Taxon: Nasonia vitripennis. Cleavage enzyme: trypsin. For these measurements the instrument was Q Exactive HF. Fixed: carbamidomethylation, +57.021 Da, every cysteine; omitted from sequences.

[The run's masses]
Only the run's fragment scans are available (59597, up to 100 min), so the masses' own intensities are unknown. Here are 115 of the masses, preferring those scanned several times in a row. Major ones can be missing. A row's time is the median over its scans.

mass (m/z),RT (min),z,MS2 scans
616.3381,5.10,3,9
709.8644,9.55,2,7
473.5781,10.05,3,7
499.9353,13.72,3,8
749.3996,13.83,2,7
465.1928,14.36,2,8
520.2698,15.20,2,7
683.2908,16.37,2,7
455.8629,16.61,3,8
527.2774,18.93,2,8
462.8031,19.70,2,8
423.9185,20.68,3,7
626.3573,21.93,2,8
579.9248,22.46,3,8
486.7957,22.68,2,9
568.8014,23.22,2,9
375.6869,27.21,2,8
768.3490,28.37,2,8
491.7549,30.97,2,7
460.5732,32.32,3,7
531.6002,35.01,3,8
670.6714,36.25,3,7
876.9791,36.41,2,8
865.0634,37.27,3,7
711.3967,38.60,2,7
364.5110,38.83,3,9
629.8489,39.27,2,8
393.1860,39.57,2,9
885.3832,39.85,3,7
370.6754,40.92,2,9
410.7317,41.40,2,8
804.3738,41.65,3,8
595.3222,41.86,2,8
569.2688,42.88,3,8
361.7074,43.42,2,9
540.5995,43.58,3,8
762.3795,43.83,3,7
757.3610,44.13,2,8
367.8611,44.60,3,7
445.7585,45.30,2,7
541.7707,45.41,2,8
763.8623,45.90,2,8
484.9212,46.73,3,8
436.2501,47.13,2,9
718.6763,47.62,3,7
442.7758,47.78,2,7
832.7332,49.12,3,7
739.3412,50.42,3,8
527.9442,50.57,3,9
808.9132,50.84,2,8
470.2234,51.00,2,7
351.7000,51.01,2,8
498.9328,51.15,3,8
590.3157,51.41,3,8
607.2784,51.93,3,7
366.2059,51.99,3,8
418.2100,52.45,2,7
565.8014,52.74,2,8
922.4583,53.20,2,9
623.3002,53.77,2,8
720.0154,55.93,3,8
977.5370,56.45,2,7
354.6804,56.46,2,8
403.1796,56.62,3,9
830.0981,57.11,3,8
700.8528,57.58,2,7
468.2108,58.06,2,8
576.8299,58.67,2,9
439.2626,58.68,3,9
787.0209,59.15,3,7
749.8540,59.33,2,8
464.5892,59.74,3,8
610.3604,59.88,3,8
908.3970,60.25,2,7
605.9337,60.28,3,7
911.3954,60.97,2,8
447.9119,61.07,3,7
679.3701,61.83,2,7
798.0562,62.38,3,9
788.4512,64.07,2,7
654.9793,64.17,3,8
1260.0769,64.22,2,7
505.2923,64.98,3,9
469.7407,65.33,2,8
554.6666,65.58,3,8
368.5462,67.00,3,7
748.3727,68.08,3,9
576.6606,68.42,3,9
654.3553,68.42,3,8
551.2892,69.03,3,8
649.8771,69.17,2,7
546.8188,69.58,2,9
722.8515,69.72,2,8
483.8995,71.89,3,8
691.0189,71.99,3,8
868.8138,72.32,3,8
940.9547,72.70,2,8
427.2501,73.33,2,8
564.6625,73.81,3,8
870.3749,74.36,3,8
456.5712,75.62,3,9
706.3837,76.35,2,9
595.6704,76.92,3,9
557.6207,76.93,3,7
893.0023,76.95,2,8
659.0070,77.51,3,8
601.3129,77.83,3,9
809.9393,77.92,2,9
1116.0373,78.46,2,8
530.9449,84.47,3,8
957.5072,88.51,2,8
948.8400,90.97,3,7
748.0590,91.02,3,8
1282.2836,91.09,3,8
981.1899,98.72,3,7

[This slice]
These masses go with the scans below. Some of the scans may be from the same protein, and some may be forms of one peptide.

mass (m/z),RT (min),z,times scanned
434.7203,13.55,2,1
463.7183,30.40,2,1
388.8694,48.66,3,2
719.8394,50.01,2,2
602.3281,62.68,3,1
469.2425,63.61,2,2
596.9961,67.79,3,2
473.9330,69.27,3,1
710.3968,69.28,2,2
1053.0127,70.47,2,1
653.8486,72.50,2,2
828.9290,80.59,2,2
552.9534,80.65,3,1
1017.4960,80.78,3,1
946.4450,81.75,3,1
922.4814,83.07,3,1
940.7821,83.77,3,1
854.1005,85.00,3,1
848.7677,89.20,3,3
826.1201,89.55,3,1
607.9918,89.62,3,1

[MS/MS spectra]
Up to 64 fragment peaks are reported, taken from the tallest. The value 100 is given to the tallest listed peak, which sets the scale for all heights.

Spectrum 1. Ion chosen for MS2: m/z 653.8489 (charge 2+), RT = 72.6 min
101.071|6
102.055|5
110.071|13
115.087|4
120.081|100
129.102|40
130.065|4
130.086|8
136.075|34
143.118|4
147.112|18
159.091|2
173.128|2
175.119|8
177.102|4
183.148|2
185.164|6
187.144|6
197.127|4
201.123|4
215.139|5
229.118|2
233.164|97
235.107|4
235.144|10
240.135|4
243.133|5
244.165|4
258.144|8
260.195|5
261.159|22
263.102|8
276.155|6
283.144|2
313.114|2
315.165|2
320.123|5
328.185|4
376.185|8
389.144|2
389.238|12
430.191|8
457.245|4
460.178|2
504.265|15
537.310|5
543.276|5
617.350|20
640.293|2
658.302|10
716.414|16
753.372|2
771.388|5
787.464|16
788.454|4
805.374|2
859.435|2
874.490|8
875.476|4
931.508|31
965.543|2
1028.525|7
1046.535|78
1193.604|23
Labelled peaks:
- 147.112: y1
- 276.155: y2
- 389.238: y3
- 504.265: y4
- 617.350: y5
- 716.414: y6
- 874.490: y8
- 931.508: y9
- 1046.535: y10
- 1193.604: y11
- 261.159: b2
- 376.185: b3
- 129.102: y1-H2O
- 130.086: y1-NH3
- 258.144: y2-H2O
- 1028.525: y10-H2O
- 233.164: a2
- 201.123: int(LD-CO)
- 215.139: int(IE-CO)
- 229.118: int(LD)
- 235.107: int(FD-CO)
- 243.133: int(IE)
- 263.102: int(FD)
- 315.165: int(GSAV)
- 320.123: int(FDG)
- 328.185: int(VLD)
- 102.055: imm(E)
- 120.081: imm(F)
Proposed sequence: IFDGSAVLDIEK - 0.99

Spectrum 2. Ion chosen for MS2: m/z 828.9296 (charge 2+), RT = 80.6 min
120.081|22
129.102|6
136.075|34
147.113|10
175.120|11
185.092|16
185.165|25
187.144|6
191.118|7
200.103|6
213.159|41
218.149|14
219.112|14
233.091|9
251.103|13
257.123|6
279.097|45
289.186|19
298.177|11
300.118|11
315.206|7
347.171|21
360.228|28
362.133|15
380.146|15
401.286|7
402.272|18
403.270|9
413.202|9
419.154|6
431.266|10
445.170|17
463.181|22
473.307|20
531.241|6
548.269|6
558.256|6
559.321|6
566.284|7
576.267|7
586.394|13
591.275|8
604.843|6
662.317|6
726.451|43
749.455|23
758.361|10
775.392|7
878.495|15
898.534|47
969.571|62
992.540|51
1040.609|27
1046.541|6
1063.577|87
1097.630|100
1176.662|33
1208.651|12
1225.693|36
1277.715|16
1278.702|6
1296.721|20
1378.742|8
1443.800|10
Labelled peaks:
- 147.113: y1
- 218.149: y2
- 289.186: y3
- 402.272: y4
- 473.307: y5
- 586.394: y6
- 749.455: y7
- 878.495: y8
- 992.540: y9
- 1063.577: y10
- 1176.662: y11
- 1277.715: y12
- 1378.742: y13
- 279.097: b2
- 380.146: b3
- 129.102: y1-H2O
- 1046.541: y10-NH3
- 362.133: b3-H2O
- 463.181: b4-H2O
- 576.267: b5-H2O
- 251.103: a2
- 136.075: imm(Y)
Proposed sequence: YDTTLANEYLALAAK - 0.99
Looks chimeric with: LVFAQGAAATPVELLR (2+, m/z 828.48): y1 175.120, b2 213.159, b3 360.228, y3 401.286, b4 431.266, b5 559.321, y6 726.451, y8 898.534, y9 969.571, y10 1040.609, y11 1097.630, y12 1225.693, y13 1296.721, y14 1443.800

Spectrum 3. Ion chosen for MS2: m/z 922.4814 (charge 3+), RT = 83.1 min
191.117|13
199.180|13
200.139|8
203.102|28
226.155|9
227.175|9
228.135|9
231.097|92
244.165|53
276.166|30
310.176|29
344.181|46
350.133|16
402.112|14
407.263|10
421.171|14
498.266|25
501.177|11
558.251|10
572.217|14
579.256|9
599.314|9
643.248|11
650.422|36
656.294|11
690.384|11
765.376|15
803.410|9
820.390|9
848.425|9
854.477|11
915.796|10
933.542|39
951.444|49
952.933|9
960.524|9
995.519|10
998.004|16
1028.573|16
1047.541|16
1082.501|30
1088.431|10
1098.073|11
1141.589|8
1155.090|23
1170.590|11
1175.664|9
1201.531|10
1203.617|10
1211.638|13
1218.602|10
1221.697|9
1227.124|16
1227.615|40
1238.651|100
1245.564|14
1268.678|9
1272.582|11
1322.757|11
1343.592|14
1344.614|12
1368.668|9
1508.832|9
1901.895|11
Labelled peaks:
- 244.165: y2
- 650.422: y6
- 933.542: y9
- 1175.664: y11
- 1322.757: y12
- 1508.832: y13
- 998.004: y17++
- 1047.541: y18++
- 1098.073: y19++
- 1155.090: y20++
- 1211.638: y21++
- 231.097: b2
- 344.181: b3
- 226.155: y2-H2O
- 203.102: a2
- 407.263: int(PPVI)
Proposed sequence: TEILNTVNWDAWFNKPGEPPVIPK - 0.99

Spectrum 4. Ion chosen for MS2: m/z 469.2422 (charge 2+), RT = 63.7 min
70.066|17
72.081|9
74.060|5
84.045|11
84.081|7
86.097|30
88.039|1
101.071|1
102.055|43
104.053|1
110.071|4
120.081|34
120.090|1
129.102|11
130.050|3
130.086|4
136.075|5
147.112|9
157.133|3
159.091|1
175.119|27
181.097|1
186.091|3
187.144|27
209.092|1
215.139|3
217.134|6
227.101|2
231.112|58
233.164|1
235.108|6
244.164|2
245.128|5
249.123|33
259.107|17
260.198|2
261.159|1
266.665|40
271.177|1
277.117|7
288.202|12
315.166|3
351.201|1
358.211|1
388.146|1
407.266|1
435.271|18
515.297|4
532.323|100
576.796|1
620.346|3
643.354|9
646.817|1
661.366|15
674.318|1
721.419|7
Labelled peaks:
- 175.119: y1
- 288.202: y2
- 435.271: y3
- 532.323: y4
- 266.665: y4++
- 661.366: y5
- 277.117: b2
- 271.177: y2-NH3
- 515.297: y4-NH3
- 643.354: y5-H2O
- 259.107: b2-H2O
- 388.146: b3-H2O
- 102.055: a1
- 249.123: a2
- 209.092: int(EP-H2O)
- 217.134: int(PF-CO)
- 227.101: int(EP)
- 233.164: int(FL-CO)
- 245.128: int(PF)
- 261.159: int(FL)
- 358.211: int(PFL)
- 70.066: imm(P)
- 84.045: imm(E-H2O)
- 86.097: imm(L/I)
- 120.081: imm(F)
Proposed sequence: EFEPFLR - 0.99

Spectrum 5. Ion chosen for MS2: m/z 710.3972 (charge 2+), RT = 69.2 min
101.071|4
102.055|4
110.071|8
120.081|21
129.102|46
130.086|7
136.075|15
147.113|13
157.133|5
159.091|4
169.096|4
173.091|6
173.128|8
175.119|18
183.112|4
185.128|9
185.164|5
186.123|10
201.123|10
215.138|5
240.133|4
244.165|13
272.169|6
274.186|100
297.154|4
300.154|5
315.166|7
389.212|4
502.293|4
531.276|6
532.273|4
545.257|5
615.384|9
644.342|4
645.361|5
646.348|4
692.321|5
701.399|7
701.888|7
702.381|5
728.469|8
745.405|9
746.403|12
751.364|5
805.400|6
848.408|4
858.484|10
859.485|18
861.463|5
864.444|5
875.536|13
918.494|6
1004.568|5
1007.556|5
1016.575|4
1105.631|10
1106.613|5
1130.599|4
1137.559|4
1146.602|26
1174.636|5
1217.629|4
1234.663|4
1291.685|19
Labelled peaks:
- 175.119: y1
- 274.186: y2
- 389.212: y3
- 502.293: y4
- 615.384: y5
- 728.469: y6
- 875.536: y7
- 1004.568: y8
- 1105.631: y9
- 1234.663: y10
- 1291.685: y11
- 646.348: y11++
- 186.123: b2
- 315.166: b3
- 545.257: b5
- 692.321: b6
- 805.400: b7
- 918.494: b8
- 1146.602: b10
- 1217.629: y10-NH3
- 169.096: b2-NH3
- 297.154: b3-H2O
- 701.399: prec-H2O++
- 701.888: prec-NH3++
- 102.055: imm(E)
- 120.081: imm(F)
Proposed sequence: KGETEFLLLDVR - 0.99

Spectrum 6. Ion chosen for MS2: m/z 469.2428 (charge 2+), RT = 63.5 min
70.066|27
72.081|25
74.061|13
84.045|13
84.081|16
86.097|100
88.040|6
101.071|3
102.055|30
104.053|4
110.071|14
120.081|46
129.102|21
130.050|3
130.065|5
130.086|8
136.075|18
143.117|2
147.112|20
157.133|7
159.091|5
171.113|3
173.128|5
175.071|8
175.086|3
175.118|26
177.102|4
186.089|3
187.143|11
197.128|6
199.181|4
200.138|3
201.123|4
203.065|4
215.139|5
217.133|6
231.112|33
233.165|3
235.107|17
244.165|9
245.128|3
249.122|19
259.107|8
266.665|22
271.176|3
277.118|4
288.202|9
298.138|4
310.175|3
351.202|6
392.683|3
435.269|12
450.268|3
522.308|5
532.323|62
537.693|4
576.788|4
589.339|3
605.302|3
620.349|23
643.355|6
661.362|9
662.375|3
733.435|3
The same precursor as scan 4 and at about the same time. Recurring here: scan 4's b2, y1, y2, y3, y4, y4++ and y5.
Labelled peaks:
- 175.118: y1
- 288.202: y2
- 435.269: y3
- 532.323: y4
- 266.665: y4++
- 661.362: y5
- 277.118: b2
- 271.176: y2-NH3
- 643.355: y5-H2O
- 259.107: b2-H2O
- 102.055: a1
- 249.122: a2
- 217.133: int(PF-CO)
- 245.128: int(PF)
- 70.066: imm(P)
- 84.045: imm(E-H2O)
- 86.097: imm(L/I)
- 120.081: imm(F)
Proposed sequence: EFEPFLR - 0.99

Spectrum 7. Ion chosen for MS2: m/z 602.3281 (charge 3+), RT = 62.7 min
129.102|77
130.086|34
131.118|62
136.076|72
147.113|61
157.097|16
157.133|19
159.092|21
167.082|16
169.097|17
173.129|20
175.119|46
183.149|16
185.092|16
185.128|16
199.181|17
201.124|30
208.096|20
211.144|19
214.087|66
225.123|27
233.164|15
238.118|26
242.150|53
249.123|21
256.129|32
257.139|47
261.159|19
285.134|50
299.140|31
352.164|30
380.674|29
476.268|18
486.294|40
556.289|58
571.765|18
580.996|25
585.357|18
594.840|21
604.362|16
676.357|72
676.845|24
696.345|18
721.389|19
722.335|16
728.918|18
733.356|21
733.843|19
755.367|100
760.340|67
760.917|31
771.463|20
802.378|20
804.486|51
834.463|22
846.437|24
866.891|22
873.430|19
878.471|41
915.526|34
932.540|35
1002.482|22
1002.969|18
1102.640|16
Labelled peaks:
- 147.113: y1
- 476.268: y4
- 604.362: y5
- 804.486: y7
- 932.540: y8
- 1102.640: y10
- 760.917: y14++
- 834.463: y15++
- 285.134: b2
- 556.289: b5
- 352.164: b6++
- 760.340: b7
- 380.674: b7++
- 873.430: b8
- 129.102: y1-H2O
- 130.086: y1-NH3
- 915.526: y8-NH3
- 728.918: y14-CH4SO++
- 696.345: b7-CH4SO
- 257.139: a2
Proposed sequence: HFSALM(+15.99)GLQSLKDTIK - 0.99

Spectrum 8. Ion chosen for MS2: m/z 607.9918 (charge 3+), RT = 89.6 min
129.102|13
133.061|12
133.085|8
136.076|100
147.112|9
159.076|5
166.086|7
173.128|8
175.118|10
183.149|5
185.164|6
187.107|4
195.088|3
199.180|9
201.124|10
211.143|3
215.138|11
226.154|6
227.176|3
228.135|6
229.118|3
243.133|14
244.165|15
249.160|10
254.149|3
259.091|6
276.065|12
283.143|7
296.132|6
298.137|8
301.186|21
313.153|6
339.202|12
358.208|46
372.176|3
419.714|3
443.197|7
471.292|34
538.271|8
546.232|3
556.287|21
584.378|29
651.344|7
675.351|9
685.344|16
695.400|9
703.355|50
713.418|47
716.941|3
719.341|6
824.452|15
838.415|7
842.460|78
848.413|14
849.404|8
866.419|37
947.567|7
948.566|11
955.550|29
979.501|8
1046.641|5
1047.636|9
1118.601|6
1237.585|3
Labelled peaks:
- 147.112: y1
- 244.165: y2
- 301.186: y3
- 358.208: y4
- 471.292: y5
- 584.378: y6
- 713.418: y7
- 842.460: y8
- 955.550: y9
- 1118.601: y10
- 195.088: b2
- 296.132: b3
- 556.287: b5
- 703.355: b6
- 866.419: b7
- 979.501: b8
- 1237.585: b10
- 129.102: y1-H2O
- 226.154: y2-H2O
- 824.452: y8-H2O
- 538.271: b5-H2O
- 685.344: b6-H2O
- 848.413: b7-H2O
- 199.180: int(LL-CO)
- 215.138: int(LE-CO)
- 227.176: int(LL)
- 228.135: int(LGG)
- 243.133: int(LE)
- 259.091: int(EE)
- 372.176: int(LEE)
- 136.076: imm(Y)
Proposed sequence: GHTFLFYLEELLGGPK at M+1 - 0.99

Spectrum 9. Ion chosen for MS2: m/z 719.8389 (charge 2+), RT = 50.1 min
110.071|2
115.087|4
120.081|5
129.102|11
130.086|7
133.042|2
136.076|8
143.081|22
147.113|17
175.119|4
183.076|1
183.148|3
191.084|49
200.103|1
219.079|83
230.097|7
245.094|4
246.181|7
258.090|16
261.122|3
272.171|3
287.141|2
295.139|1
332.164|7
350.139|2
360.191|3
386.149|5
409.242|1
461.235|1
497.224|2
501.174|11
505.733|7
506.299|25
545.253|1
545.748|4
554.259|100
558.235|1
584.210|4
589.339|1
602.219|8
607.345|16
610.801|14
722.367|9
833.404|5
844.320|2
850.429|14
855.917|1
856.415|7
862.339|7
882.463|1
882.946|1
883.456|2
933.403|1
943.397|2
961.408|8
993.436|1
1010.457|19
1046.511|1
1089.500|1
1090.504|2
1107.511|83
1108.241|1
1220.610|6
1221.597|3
Labelled peaks:
- 147.113: y1
- 246.181: y2
- 409.242: y3
- 506.299: y4
- 607.345: y5
- 722.367: y6
- 850.429: y7
- 1010.457: y8
- 505.733: y8++
- 1107.511: y9
- 554.259: y9++
- 610.801: y10++
- 219.079: b2
- 332.164: b3
- 129.102: y1-H2O
- 130.086: y1-NH3
- 589.339: y5-H2O
- 833.404: y7-NH3
- 993.436: y8-NH3
- 497.224: y8-NH3++
- 1089.500: y9-H2O
- 545.253: y9-H2O++
- 545.748: y9-NH3++
- 191.084: a2
- 230.097: int(PC-CO)
- 258.090: int(PC)
- 261.122: int(PY)
- 360.191: int(PYV)
- 386.149: int(PCQ)
- 461.235: int(TPYV)
- 501.174: int(PCQD)
- 602.219: int(PCQDT)
- 133.042: imm(C(cam))
- 136.076: imm(Y)
Proposed sequence: SMLPCQDTPYVK - 0.99

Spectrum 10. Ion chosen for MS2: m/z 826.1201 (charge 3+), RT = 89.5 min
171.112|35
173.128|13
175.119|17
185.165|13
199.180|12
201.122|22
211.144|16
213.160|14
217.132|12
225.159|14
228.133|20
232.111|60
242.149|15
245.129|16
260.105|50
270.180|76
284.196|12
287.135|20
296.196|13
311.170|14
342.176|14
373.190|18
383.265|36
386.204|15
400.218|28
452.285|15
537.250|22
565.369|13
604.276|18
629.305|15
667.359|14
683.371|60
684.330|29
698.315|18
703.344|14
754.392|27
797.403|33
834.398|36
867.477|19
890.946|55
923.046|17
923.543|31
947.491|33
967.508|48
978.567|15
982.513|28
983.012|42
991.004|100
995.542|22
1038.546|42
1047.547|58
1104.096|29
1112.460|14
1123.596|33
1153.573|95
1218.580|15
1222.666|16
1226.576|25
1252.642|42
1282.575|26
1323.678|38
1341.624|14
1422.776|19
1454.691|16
Labelled peaks:
- 698.315: y5
- 1226.576: y10
- 1454.691: y12
- 834.398: y14++
- 890.946: y15++
- 947.491: y16++
- 991.004: y17++
- 1047.547: y18++
- 1104.096: y19++
- 171.112: b2
- 270.180: b3
- 383.265: b4
- 1038.546: y18-H2O++
- 565.369: b6-H2O
Proposed sequence: GLVLLSIINVIDGSRLDYCVEK - 0.99
Looks chimeric with: ISQAVDAGIIFSTDSK (2+, m/z 826.43): b2 201.122, b4 400.218, y5 537.250, y7 797.403, y9 967.508, y11 1153.573, y12 1252.642, y13 1323.678

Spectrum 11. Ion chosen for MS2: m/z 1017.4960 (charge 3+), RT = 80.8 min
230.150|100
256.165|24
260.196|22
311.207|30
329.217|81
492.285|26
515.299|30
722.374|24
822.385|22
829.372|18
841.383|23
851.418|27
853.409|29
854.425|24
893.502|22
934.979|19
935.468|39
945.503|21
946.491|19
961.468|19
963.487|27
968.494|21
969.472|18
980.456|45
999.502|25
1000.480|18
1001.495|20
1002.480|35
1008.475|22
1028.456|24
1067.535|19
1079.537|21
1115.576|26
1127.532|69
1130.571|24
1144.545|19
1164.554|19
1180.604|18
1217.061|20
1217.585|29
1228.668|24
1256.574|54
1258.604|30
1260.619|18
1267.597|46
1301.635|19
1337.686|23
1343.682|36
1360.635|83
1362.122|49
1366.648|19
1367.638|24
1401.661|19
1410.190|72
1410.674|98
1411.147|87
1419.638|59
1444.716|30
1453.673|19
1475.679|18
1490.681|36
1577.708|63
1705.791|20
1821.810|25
Labelled peaks:
- 260.196: y2
- 492.285: y4
- 722.374: y6
- 851.418: y7
- 980.456: y8
- 1127.532: y9
- 1256.574: y10
- 1419.638: y11
- 1490.681: y12
- 1577.708: y13
- 1705.791: y14
- 853.409: y14++
- 1217.061: y20++
- 1267.597: y21++
- 1360.635: y22++
- 1410.190: y23++
- 230.150: b2
- 329.217: b3
- 515.299: b4
- 1002.480: b8
- 1115.576: b9
- 1228.668: b10
- 1343.682: b11
- 961.468: b16++
- 1258.604: y21-H2O++
- 1401.661: y23-NH3++
- 311.207: b3-H2O
Proposed sequence: TKVWTEQELLDKSAYEFEETETMLK at M+2 - 0.99

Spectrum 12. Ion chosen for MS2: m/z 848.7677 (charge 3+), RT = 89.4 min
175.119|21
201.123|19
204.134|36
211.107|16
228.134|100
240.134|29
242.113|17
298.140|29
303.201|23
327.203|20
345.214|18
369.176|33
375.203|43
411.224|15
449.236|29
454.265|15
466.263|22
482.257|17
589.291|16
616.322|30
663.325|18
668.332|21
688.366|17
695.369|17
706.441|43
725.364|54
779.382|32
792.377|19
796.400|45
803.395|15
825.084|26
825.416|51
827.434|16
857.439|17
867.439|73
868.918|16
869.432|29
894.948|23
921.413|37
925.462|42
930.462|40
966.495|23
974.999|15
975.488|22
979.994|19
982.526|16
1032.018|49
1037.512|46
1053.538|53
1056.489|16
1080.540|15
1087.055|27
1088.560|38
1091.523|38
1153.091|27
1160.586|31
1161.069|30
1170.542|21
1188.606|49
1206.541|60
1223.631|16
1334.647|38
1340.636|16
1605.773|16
Labelled peaks:
- 449.236: y4
- 663.325: y6
- 792.377: y7
- 921.413: y8
- 1091.523: y10
- 1206.541: y11
- 1334.647: y12
- 1605.773: y15
- 803.395: y15++
- 868.918: y16++
- 925.462: y17++
- 974.999: y18++
- 1032.018: y19++
- 1088.560: y20++
- 1153.091: y21++
- 1188.606: y22++
- 825.084: y23+++
- 240.134: b3
- 369.176: b4
- 482.257: b5
- 695.369: b7
- 966.495: y18-NH3++
- 1080.540: b11-NH3
- 454.265: a5
- 298.140: int(PAE)
- 327.203: int(LNV)
- 411.224: int(PAEL)
- 825.416: y23+++ iso1
Proposed sequence: APAELNVLMSAIKDGIEEVDNSTK - 0.99

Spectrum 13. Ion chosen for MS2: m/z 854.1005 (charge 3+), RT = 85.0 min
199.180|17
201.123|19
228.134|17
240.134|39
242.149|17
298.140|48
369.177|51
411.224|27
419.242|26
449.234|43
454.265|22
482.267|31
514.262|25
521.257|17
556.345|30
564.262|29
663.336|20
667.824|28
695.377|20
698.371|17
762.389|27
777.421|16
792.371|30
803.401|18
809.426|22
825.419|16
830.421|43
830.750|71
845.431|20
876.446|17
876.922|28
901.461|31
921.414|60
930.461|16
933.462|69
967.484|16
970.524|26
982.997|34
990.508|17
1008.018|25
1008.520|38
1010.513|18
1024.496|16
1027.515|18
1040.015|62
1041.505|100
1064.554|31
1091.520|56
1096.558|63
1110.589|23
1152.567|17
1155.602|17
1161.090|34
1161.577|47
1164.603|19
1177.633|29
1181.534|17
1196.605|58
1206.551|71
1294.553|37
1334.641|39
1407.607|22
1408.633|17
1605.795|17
Relative to scan 12, this peptide measures about 16.00 Da heavier. The peaks in common include scan 12's y6, y7, y8, y10, y11, y12, y15 and y15++. Shifted by that mass, divided by the ion's charge: scan 12's y16++ to 876.922, y17++ to 933.462, y18++ to 982.997, y19++ to 1040.015, y20++ to 1096.558.
Labelled peaks:
- 449.234: y4
- 564.262: y5
- 663.336: y6
- 792.371: y7
- 921.414: y8
- 1091.520: y10
- 1206.551: y11
- 1334.641: y12
- 667.824: y12++
- 1605.795: y15
- 803.401: y15++
- 876.922: y16++
- 933.462: y17++
- 982.997: y18++
- 1040.015: y19++
- 1096.558: y20++
- 1161.090: y21++
- 1196.605: y22++
- 830.421: y23+++
- 240.134: b3
- 369.177: b4
- 695.377: b7
- 901.461: y17-CH4SO++
- 1008.018: y19-CH4SO++
- 1064.554: y20-CH4SO++
- 1152.567: y21-NH3++
- 1164.603: y22-CH4SO++
- 876.446: b17-NH3++
- 990.508: b19-NH3++
- 228.134: int(LN)
- 298.140: int(PAE)
- 411.224: int(PAEL)
- 830.750: y23+++ iso1
- 1008.520: y19-CH4SO++ iso1
Proposed sequence: APAELNVLM(+15.99)SAIKDGIEEVDNSTK - 0.99

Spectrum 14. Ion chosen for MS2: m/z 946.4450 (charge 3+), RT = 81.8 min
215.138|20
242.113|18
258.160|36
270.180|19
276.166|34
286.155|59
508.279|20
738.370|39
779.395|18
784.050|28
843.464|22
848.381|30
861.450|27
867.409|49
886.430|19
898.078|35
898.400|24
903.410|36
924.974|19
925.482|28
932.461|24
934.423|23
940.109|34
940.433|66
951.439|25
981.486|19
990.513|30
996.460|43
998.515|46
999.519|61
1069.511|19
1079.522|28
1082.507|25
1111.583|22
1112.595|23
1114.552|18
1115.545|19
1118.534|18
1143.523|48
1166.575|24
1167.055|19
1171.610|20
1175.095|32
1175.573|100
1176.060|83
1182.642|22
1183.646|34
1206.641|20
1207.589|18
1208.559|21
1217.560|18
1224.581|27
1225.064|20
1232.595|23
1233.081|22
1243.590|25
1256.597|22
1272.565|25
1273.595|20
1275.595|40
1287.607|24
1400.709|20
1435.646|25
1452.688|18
Labelled peaks:
- 508.279: y4
- 738.370: y6
- 867.409: y7
- 996.460: y8
- 1143.523: y9
- 1272.565: y10
- 1435.646: y11
- 1225.064: y20++
- 1275.595: y21++
- 286.155: b2
- 886.430: b7
- 999.519: b8
- 1114.552: b9
- 1400.709: b12
- 932.461: y8-CH4SO
- 1079.522: y9-CH4SO
- 1243.590: y21-CH4SO++
- 258.160: a2
- 940.109: prec-NH3+++
Proposed sequence: VWTEQELLDKSAYEFEETETM(+15.99)LK at M+2 - 0.99

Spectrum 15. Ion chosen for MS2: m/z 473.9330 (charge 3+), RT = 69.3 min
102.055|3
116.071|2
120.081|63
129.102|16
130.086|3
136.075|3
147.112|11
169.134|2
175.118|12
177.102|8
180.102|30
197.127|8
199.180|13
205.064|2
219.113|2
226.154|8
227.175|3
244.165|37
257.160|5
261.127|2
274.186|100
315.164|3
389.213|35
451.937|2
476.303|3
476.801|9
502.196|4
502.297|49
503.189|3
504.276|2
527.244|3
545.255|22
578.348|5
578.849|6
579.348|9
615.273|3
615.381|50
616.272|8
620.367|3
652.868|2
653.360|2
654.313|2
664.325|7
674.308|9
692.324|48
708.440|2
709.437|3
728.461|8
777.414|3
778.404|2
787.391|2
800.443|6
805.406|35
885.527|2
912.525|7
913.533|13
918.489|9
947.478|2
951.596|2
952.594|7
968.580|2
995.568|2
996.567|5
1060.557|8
The same neutral mass as scan 5, at another charge and at about the same time. The peaks in common include scan 5's b7, b8, y1, y2, y3, y4, y5 and y6.
Labelled peaks:
- 175.118: y1
- 274.186: y2
- 389.213: y3
- 502.297: y4
- 615.381: y5
- 728.461: y6
- 315.164: b3
- 545.255: b5
- 692.324: b6
- 805.406: b7
- 918.489: b8
- 257.160: y2-NH3
- 527.244: b5-H2O
- 674.308: b6-H2O
- 787.391: b7-H2O
- 664.325: a6
- 777.414: a7
- 199.180: int(LL-CO)
- 227.175: int(LL)
- 102.055: imm(E)
- 120.081: imm(F)
Proposed sequence: KGETEFLLLDVR - 0.99

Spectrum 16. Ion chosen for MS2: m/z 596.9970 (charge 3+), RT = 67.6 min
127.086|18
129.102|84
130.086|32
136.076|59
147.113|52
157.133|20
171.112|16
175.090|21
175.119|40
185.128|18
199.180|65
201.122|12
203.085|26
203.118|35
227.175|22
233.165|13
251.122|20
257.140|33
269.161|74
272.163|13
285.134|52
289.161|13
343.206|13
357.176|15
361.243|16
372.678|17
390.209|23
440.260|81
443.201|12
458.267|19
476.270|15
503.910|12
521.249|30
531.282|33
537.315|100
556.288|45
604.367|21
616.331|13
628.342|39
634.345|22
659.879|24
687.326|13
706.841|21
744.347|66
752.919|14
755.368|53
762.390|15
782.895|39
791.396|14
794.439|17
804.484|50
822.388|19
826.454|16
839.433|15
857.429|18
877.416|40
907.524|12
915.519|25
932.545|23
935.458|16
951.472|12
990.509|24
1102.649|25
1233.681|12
Against scan 7, the neutral mass is about 15.99 Da lighter. The peaks in common include scan 7's b2, b5, y1, y4, y5, y7, y8 and y10. Shifted by that mass, divided by the ion's charge: that scan's b7 to 744.347, b7++ to 372.678, b8 to 857.429, y14++ to 752.919, y15++ to 826.454.
Labelled peaks:
- 147.113: y1
- 361.243: y3
- 476.270: y4
- 604.367: y5
- 804.484: y7
- 932.545: y8
- 1102.649: y10
- 1233.681: y11
- 752.919: y14++
- 826.454: y15++
- 285.134: b2
- 443.201: b4
- 556.288: b5
- 687.326: b6
- 744.347: b7
- 372.678: b7++
- 857.429: b8
- 129.102: y1-H2O
- 130.086: y1-NH3
- 458.267: y4-H2O
- 915.519: y8-NH3
- 839.433: b8-H2O
- 257.140: a2
Proposed sequence: HFSALMGLQSLKDTIK - 0.99

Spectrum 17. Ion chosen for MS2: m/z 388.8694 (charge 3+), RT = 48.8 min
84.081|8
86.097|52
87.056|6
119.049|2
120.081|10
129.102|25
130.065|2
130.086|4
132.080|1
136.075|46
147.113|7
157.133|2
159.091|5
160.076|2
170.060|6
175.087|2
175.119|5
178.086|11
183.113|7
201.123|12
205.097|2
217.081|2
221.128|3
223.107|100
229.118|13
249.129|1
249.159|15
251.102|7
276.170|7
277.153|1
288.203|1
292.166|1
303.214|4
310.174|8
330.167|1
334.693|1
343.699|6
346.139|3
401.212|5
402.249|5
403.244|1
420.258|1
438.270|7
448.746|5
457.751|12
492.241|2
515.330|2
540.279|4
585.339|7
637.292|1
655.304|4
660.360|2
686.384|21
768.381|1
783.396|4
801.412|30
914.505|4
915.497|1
Labelled peaks:
- 147.113: y1
- 310.174: y2
- 438.270: y3
- 585.339: y4
- 686.384: y5
- 343.699: y5++
- 801.412: y6
- 401.212: y6++
- 914.505: y7
- 457.751: y7++
- 251.102: b2
- 129.102: y1-H2O
- 130.086: y1-NH3
- 292.166: y2-H2O
- 420.258: y3-H2O
- 334.693: y5-H2O++
- 783.396: y6-H2O
- 448.746: y7-H2O++
- 223.107: a2
- 201.123: int(LD-CO)
- 217.081: int(DT)
- 229.118: int(LD)
- 249.159: int(YL-CO)
- 276.170: int(FK)
- 277.153: int(YL)
- 330.167: int(LDT)
- 492.241: int(DTFK)
- 540.279: int(TFKY)
- 84.081: imm(K-NH3)
- 86.097: imm(L/I)
- 120.081: imm(F)
- 136.075: imm(Y)
Proposed sequence: SYLDTFKYK - 0.99

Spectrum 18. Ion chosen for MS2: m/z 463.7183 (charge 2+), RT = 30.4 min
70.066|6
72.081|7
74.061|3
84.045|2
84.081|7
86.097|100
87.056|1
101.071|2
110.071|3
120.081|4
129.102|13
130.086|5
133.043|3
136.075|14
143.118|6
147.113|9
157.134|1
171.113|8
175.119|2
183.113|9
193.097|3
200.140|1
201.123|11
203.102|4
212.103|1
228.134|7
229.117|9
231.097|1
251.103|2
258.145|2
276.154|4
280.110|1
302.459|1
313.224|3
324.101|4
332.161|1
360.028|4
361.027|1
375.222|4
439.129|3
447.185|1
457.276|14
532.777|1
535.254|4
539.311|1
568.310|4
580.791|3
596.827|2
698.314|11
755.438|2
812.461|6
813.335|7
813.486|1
Labelled peaks:
- 147.113: y1
- 276.154: y2
- 375.222: y3
- 535.254: y4
- 698.314: y5
- 813.335: y6
- 229.117: b2
- 129.102: y1-H2O
- 130.086: y1-NH3
- 258.145: y2-H2O
- 201.123: a2
- 324.101: int(YC)
- 439.129: int(DYC)
- 72.081: imm(V)
- 84.045: imm(E-H2O)
- 84.081: imm(K-NH3)
- 86.097: imm(L/I)
- 133.043: imm(C(cam))
- 136.075: imm(Y)
Proposed sequence: LDYCVEK - 0.99

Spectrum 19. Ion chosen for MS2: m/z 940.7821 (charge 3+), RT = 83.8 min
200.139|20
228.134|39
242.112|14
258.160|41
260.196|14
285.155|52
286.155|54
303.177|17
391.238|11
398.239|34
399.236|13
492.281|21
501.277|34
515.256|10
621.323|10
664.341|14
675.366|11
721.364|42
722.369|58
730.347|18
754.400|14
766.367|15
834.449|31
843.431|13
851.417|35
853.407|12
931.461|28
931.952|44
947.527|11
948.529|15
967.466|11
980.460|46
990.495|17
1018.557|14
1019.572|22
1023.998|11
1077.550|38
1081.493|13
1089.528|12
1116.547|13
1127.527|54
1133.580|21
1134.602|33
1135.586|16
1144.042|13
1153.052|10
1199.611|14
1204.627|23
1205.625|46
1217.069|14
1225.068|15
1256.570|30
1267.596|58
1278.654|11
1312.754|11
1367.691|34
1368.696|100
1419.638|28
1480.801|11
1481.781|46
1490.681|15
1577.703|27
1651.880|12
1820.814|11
Labelled peaks:
- 260.196: y2
- 391.238: y3
- 492.281: y4
- 621.323: y5
- 722.369: y6
- 851.417: y7
- 980.460: y8
- 1127.527: y9
- 1256.570: y10
- 1419.638: y11
- 1490.681: y12
- 1577.703: y13
- 853.407: y14++
- 1820.814: y15
- 967.466: y16++
- 1023.998: y17++
- 1217.069: y20++
- 1267.596: y21++
- 286.155: b2
- 1144.042: y19-NH3++
- 258.160: a2
Proposed sequence: VWTEQELLDKSAYEFEETETMLK at M+1 - 0.99

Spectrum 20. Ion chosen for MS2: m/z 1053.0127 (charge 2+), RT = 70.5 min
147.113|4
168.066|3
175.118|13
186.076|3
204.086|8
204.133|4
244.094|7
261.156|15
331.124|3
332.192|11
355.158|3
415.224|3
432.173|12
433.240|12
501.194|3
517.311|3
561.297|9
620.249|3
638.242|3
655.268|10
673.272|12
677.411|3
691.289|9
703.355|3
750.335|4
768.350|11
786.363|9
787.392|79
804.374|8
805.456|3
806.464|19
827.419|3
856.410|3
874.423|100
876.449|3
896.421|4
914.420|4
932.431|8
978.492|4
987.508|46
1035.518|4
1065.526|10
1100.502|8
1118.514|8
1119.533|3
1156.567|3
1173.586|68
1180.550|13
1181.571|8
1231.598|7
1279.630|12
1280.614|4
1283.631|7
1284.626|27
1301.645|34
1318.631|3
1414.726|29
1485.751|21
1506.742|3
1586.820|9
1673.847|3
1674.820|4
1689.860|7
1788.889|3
Labelled peaks:
- 147.113: y1
- 204.133: y2
- 261.156: y3
- 332.192: y4
- 433.240: y5
- 561.297: y6
- 787.392: y8
- 874.423: y9
- 987.508: y10
- 1173.586: y11
- 1301.645: y12
- 1414.726: y13
- 1485.751: y14
- 1586.820: y15
- 1673.847: y16
- 1788.889: y17
- 432.173: b4
- 620.249: b6
- 691.289: b7
- 804.374: b8
- 932.431: b9
- 1118.514: b10
- 1231.598: b11
- 1318.631: b12
- 415.224: y5-H2O
- 856.410: y9-H2O
- 1156.567: y11-NH3
- 1283.631: y12-H2O
- 1284.626: y12-NH3
- 501.194: b5-H2O
- 673.272: b7-H2O
- 786.363: b8-H2O
- 914.420: b9-H2O
- 1100.502: b10-H2O
- 244.094: int(QD)
- 331.124: int(SQD)
- 355.158: int(PEQ)
Proposed sequence: TSQDSTALQWLSPEQTAGGK - 0.99

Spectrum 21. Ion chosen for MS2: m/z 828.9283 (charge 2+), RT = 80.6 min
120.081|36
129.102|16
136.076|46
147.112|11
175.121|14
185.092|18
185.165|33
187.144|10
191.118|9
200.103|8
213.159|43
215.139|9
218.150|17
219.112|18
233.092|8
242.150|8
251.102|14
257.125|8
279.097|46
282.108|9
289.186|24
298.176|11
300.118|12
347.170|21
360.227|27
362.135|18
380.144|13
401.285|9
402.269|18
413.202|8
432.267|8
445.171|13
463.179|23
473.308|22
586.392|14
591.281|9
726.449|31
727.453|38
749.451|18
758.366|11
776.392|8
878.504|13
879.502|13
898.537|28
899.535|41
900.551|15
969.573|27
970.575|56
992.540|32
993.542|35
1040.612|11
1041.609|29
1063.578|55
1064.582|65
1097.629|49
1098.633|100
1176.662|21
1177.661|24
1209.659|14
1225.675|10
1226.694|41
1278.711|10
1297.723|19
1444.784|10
Same precursor as scan 2 and at about the same time. The peaks in common include that scan's y4, y5, y6, y7, y8, y9, y10 and y11.
Labelled peaks:
- 147.112: y1
- 218.150: y2
- 289.186: y3
- 402.269: y4
- 473.308: y5
- 586.392: y6
- 749.451: y7
- 878.504: y8
- 992.540: y9
- 1063.578: y10
- 1176.662: y11
- 279.097: b2
- 380.144: b3
- 129.102: y1-H2O
- 362.135: b3-H2O
- 463.179: b4-H2O
- 251.102: a2
- 136.076: imm(Y)
- 879.502: y8 iso1
- 993.542: y9 iso1
- 1064.582: y10 iso1
- 1177.661: y11 iso1
Proposed sequence: YDTTLANEYLALAAK - 0.99
Looks chimeric with: LVFAQGAAATPVELLR (2+, m/z 828.48): b2 213.159, b3 360.227, y3 401.285, y6 726.449, y8 898.537, y9 969.573, y10 1040.612, y11 1097.629

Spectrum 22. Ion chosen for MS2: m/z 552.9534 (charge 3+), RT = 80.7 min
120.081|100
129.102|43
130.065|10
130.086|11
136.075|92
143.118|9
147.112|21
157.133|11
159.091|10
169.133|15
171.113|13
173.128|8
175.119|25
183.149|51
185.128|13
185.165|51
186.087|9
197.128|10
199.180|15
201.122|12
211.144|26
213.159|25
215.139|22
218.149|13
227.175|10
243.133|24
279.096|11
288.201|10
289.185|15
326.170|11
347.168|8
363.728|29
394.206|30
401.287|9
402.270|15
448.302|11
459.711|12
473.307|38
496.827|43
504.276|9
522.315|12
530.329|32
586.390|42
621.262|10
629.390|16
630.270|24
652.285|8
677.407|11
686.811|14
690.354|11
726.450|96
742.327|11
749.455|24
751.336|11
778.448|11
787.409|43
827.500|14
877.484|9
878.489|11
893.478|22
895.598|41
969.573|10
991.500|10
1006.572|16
Same neutral mass as scan 21, at another charge and at about the same time. Recurring here: scan 21's y1, y2, y3, y4, y5, y6, y7 and y8.
Labelled peaks:
- 147.112: y1
- 218.149: y2
- 289.185: y3
- 402.270: y4
- 473.307: y5
- 586.390: y6
- 749.455: y7
- 878.489: y8
- 279.096: b2
- 129.102: y1-H2O
- 130.086: y1-NH3
- 201.122: y2-NH3
- 136.075: imm(Y)
Proposed sequence: YDTTLANEYLALAAK - 0.99

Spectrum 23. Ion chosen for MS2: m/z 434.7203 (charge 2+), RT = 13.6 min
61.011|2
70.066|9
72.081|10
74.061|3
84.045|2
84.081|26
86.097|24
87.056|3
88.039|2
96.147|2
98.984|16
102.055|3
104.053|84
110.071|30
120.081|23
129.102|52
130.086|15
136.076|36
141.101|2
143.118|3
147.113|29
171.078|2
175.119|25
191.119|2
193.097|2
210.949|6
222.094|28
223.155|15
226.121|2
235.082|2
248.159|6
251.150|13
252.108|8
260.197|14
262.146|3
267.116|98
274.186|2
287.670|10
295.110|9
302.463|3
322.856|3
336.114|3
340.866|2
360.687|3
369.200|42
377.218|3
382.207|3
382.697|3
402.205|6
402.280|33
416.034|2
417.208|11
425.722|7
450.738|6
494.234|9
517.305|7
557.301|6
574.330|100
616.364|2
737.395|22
Labelled peaks:
- 175.119: y1
- 274.186: y2
- 402.280: y3
- 517.305: y4
- 574.330: y5
- 287.670: y5++
- 737.395: y6
- 369.200: y6++
- 295.110: b2
- 557.301: y5-NH3
- 360.687: y6-NH3++
- 267.116: a2
- 425.722: prec-H2O++
- 72.081: imm(V)
- 84.081: imm(K-NH3)
- 88.039: imm(D)
- 104.053: imm(M)
- 136.076: imm(Y)
Proposed sequence: MYGDKVR - 0.99

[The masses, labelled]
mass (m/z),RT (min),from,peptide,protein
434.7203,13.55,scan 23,MYGDKVR,Leukotriene A(4) hydrolase (A0A7M7G9D0)
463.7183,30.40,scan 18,LDYCVEK,Leukotriene A(4) hydrolase (A0A7M7G9D0)
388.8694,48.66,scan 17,SYLDTFKYK,Leukotriene A(4) hydrolase (A0A7M7G9D0)
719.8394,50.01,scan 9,SMLPCQDTPYVK,Leukotriene A(4) hydrolase (A0A7M7G9D0)
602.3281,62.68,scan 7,HFSALM(+15.99)GLQSLKDTIK,Leukotriene A(4) hydrolase (A0A7M7G9D0)
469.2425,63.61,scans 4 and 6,EFEPFLR,Leukotriene A(4) hydrolase (A0A7M7G9D0)
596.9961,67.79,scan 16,HFSALMGLQSLKDTIK,Leukotriene A(4) hydrolase (A0A7M7G9D0)
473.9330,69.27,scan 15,KGETEFLLLDVR,Leukotriene A(4) hydrolase (A0A7M7G9D0)
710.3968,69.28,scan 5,KGETEFLLLDVR,Leukotriene A(4) hydrolase (A0A7M7G9D0)
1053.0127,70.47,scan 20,TSQDSTALQWLSPEQTAGGK,Leukotriene A(4) hydrolase (A0A7M7G9D0)
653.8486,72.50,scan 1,IFDGSAVLDIEK,Leukotriene A(4) hydrolase (A0A7M7G9D0)
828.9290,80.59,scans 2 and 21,YDTTLANEYLALAAK,Leukotriene A(4) hydrolase (A0A7M7G9D0)
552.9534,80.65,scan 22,YDTTLANEYLALAAK,Leukotriene A(4) hydrolase (A0A7M7G9D0)
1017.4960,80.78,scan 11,TKVWTEQELLDKSAYEFEETETMLK at M+2,Leukotriene A(4) hydrolase (A0A7M7G9D0)
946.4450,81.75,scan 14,VWTEQELLDKSAYEFEETETM(+15.99)LK at M+2,Leukotriene A(4) hydrolase (A0A7M7G9D0)
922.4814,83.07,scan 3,TEILNTVNWDAWFNKPGEPPVIPK,Leukotriene A(4) hydrolase (A0A7M7G9D0)
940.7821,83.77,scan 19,VWTEQELLDKSAYEFEETETMLK at M+1,Leukotriene A(4) hydrolase (A0A7M7G9D0)
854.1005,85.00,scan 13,APAELNVLM(+15.99)SAIKDGIEEVDNSTK,Leukotriene A(4) hydrolase (A0A7M7G9D0)
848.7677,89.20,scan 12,APAELNVLMSAIKDGIEEVDNSTK,Leukotriene A(4) hydrolase (A0A7M7G9D0)
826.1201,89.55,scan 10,GLVLLSIINVIDGSRLDYCVEK,Leukotriene A(4) hydrolase (A0A7M7G9D0)
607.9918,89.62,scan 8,GHTFLFYLEELLGGPK at M+1,Leukotriene A(4) hydrolase (A0A7M7G9D0)

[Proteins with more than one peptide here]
- Scans 1, 2, 3, 4, 5, 6, 7, 8, 9, 10, 11, 12, 13, 14, 15, 16, 17, 18, 19, 20, 21, 22 and 23: 16 peptides of Leukotriene A(4) hydrolase (A0A7M7G9D0). These scans cover residues 73-118, 151-170, 185-196, 205-228, 259-283, 373-395, 427-458 and 477-515 of its 656 residues.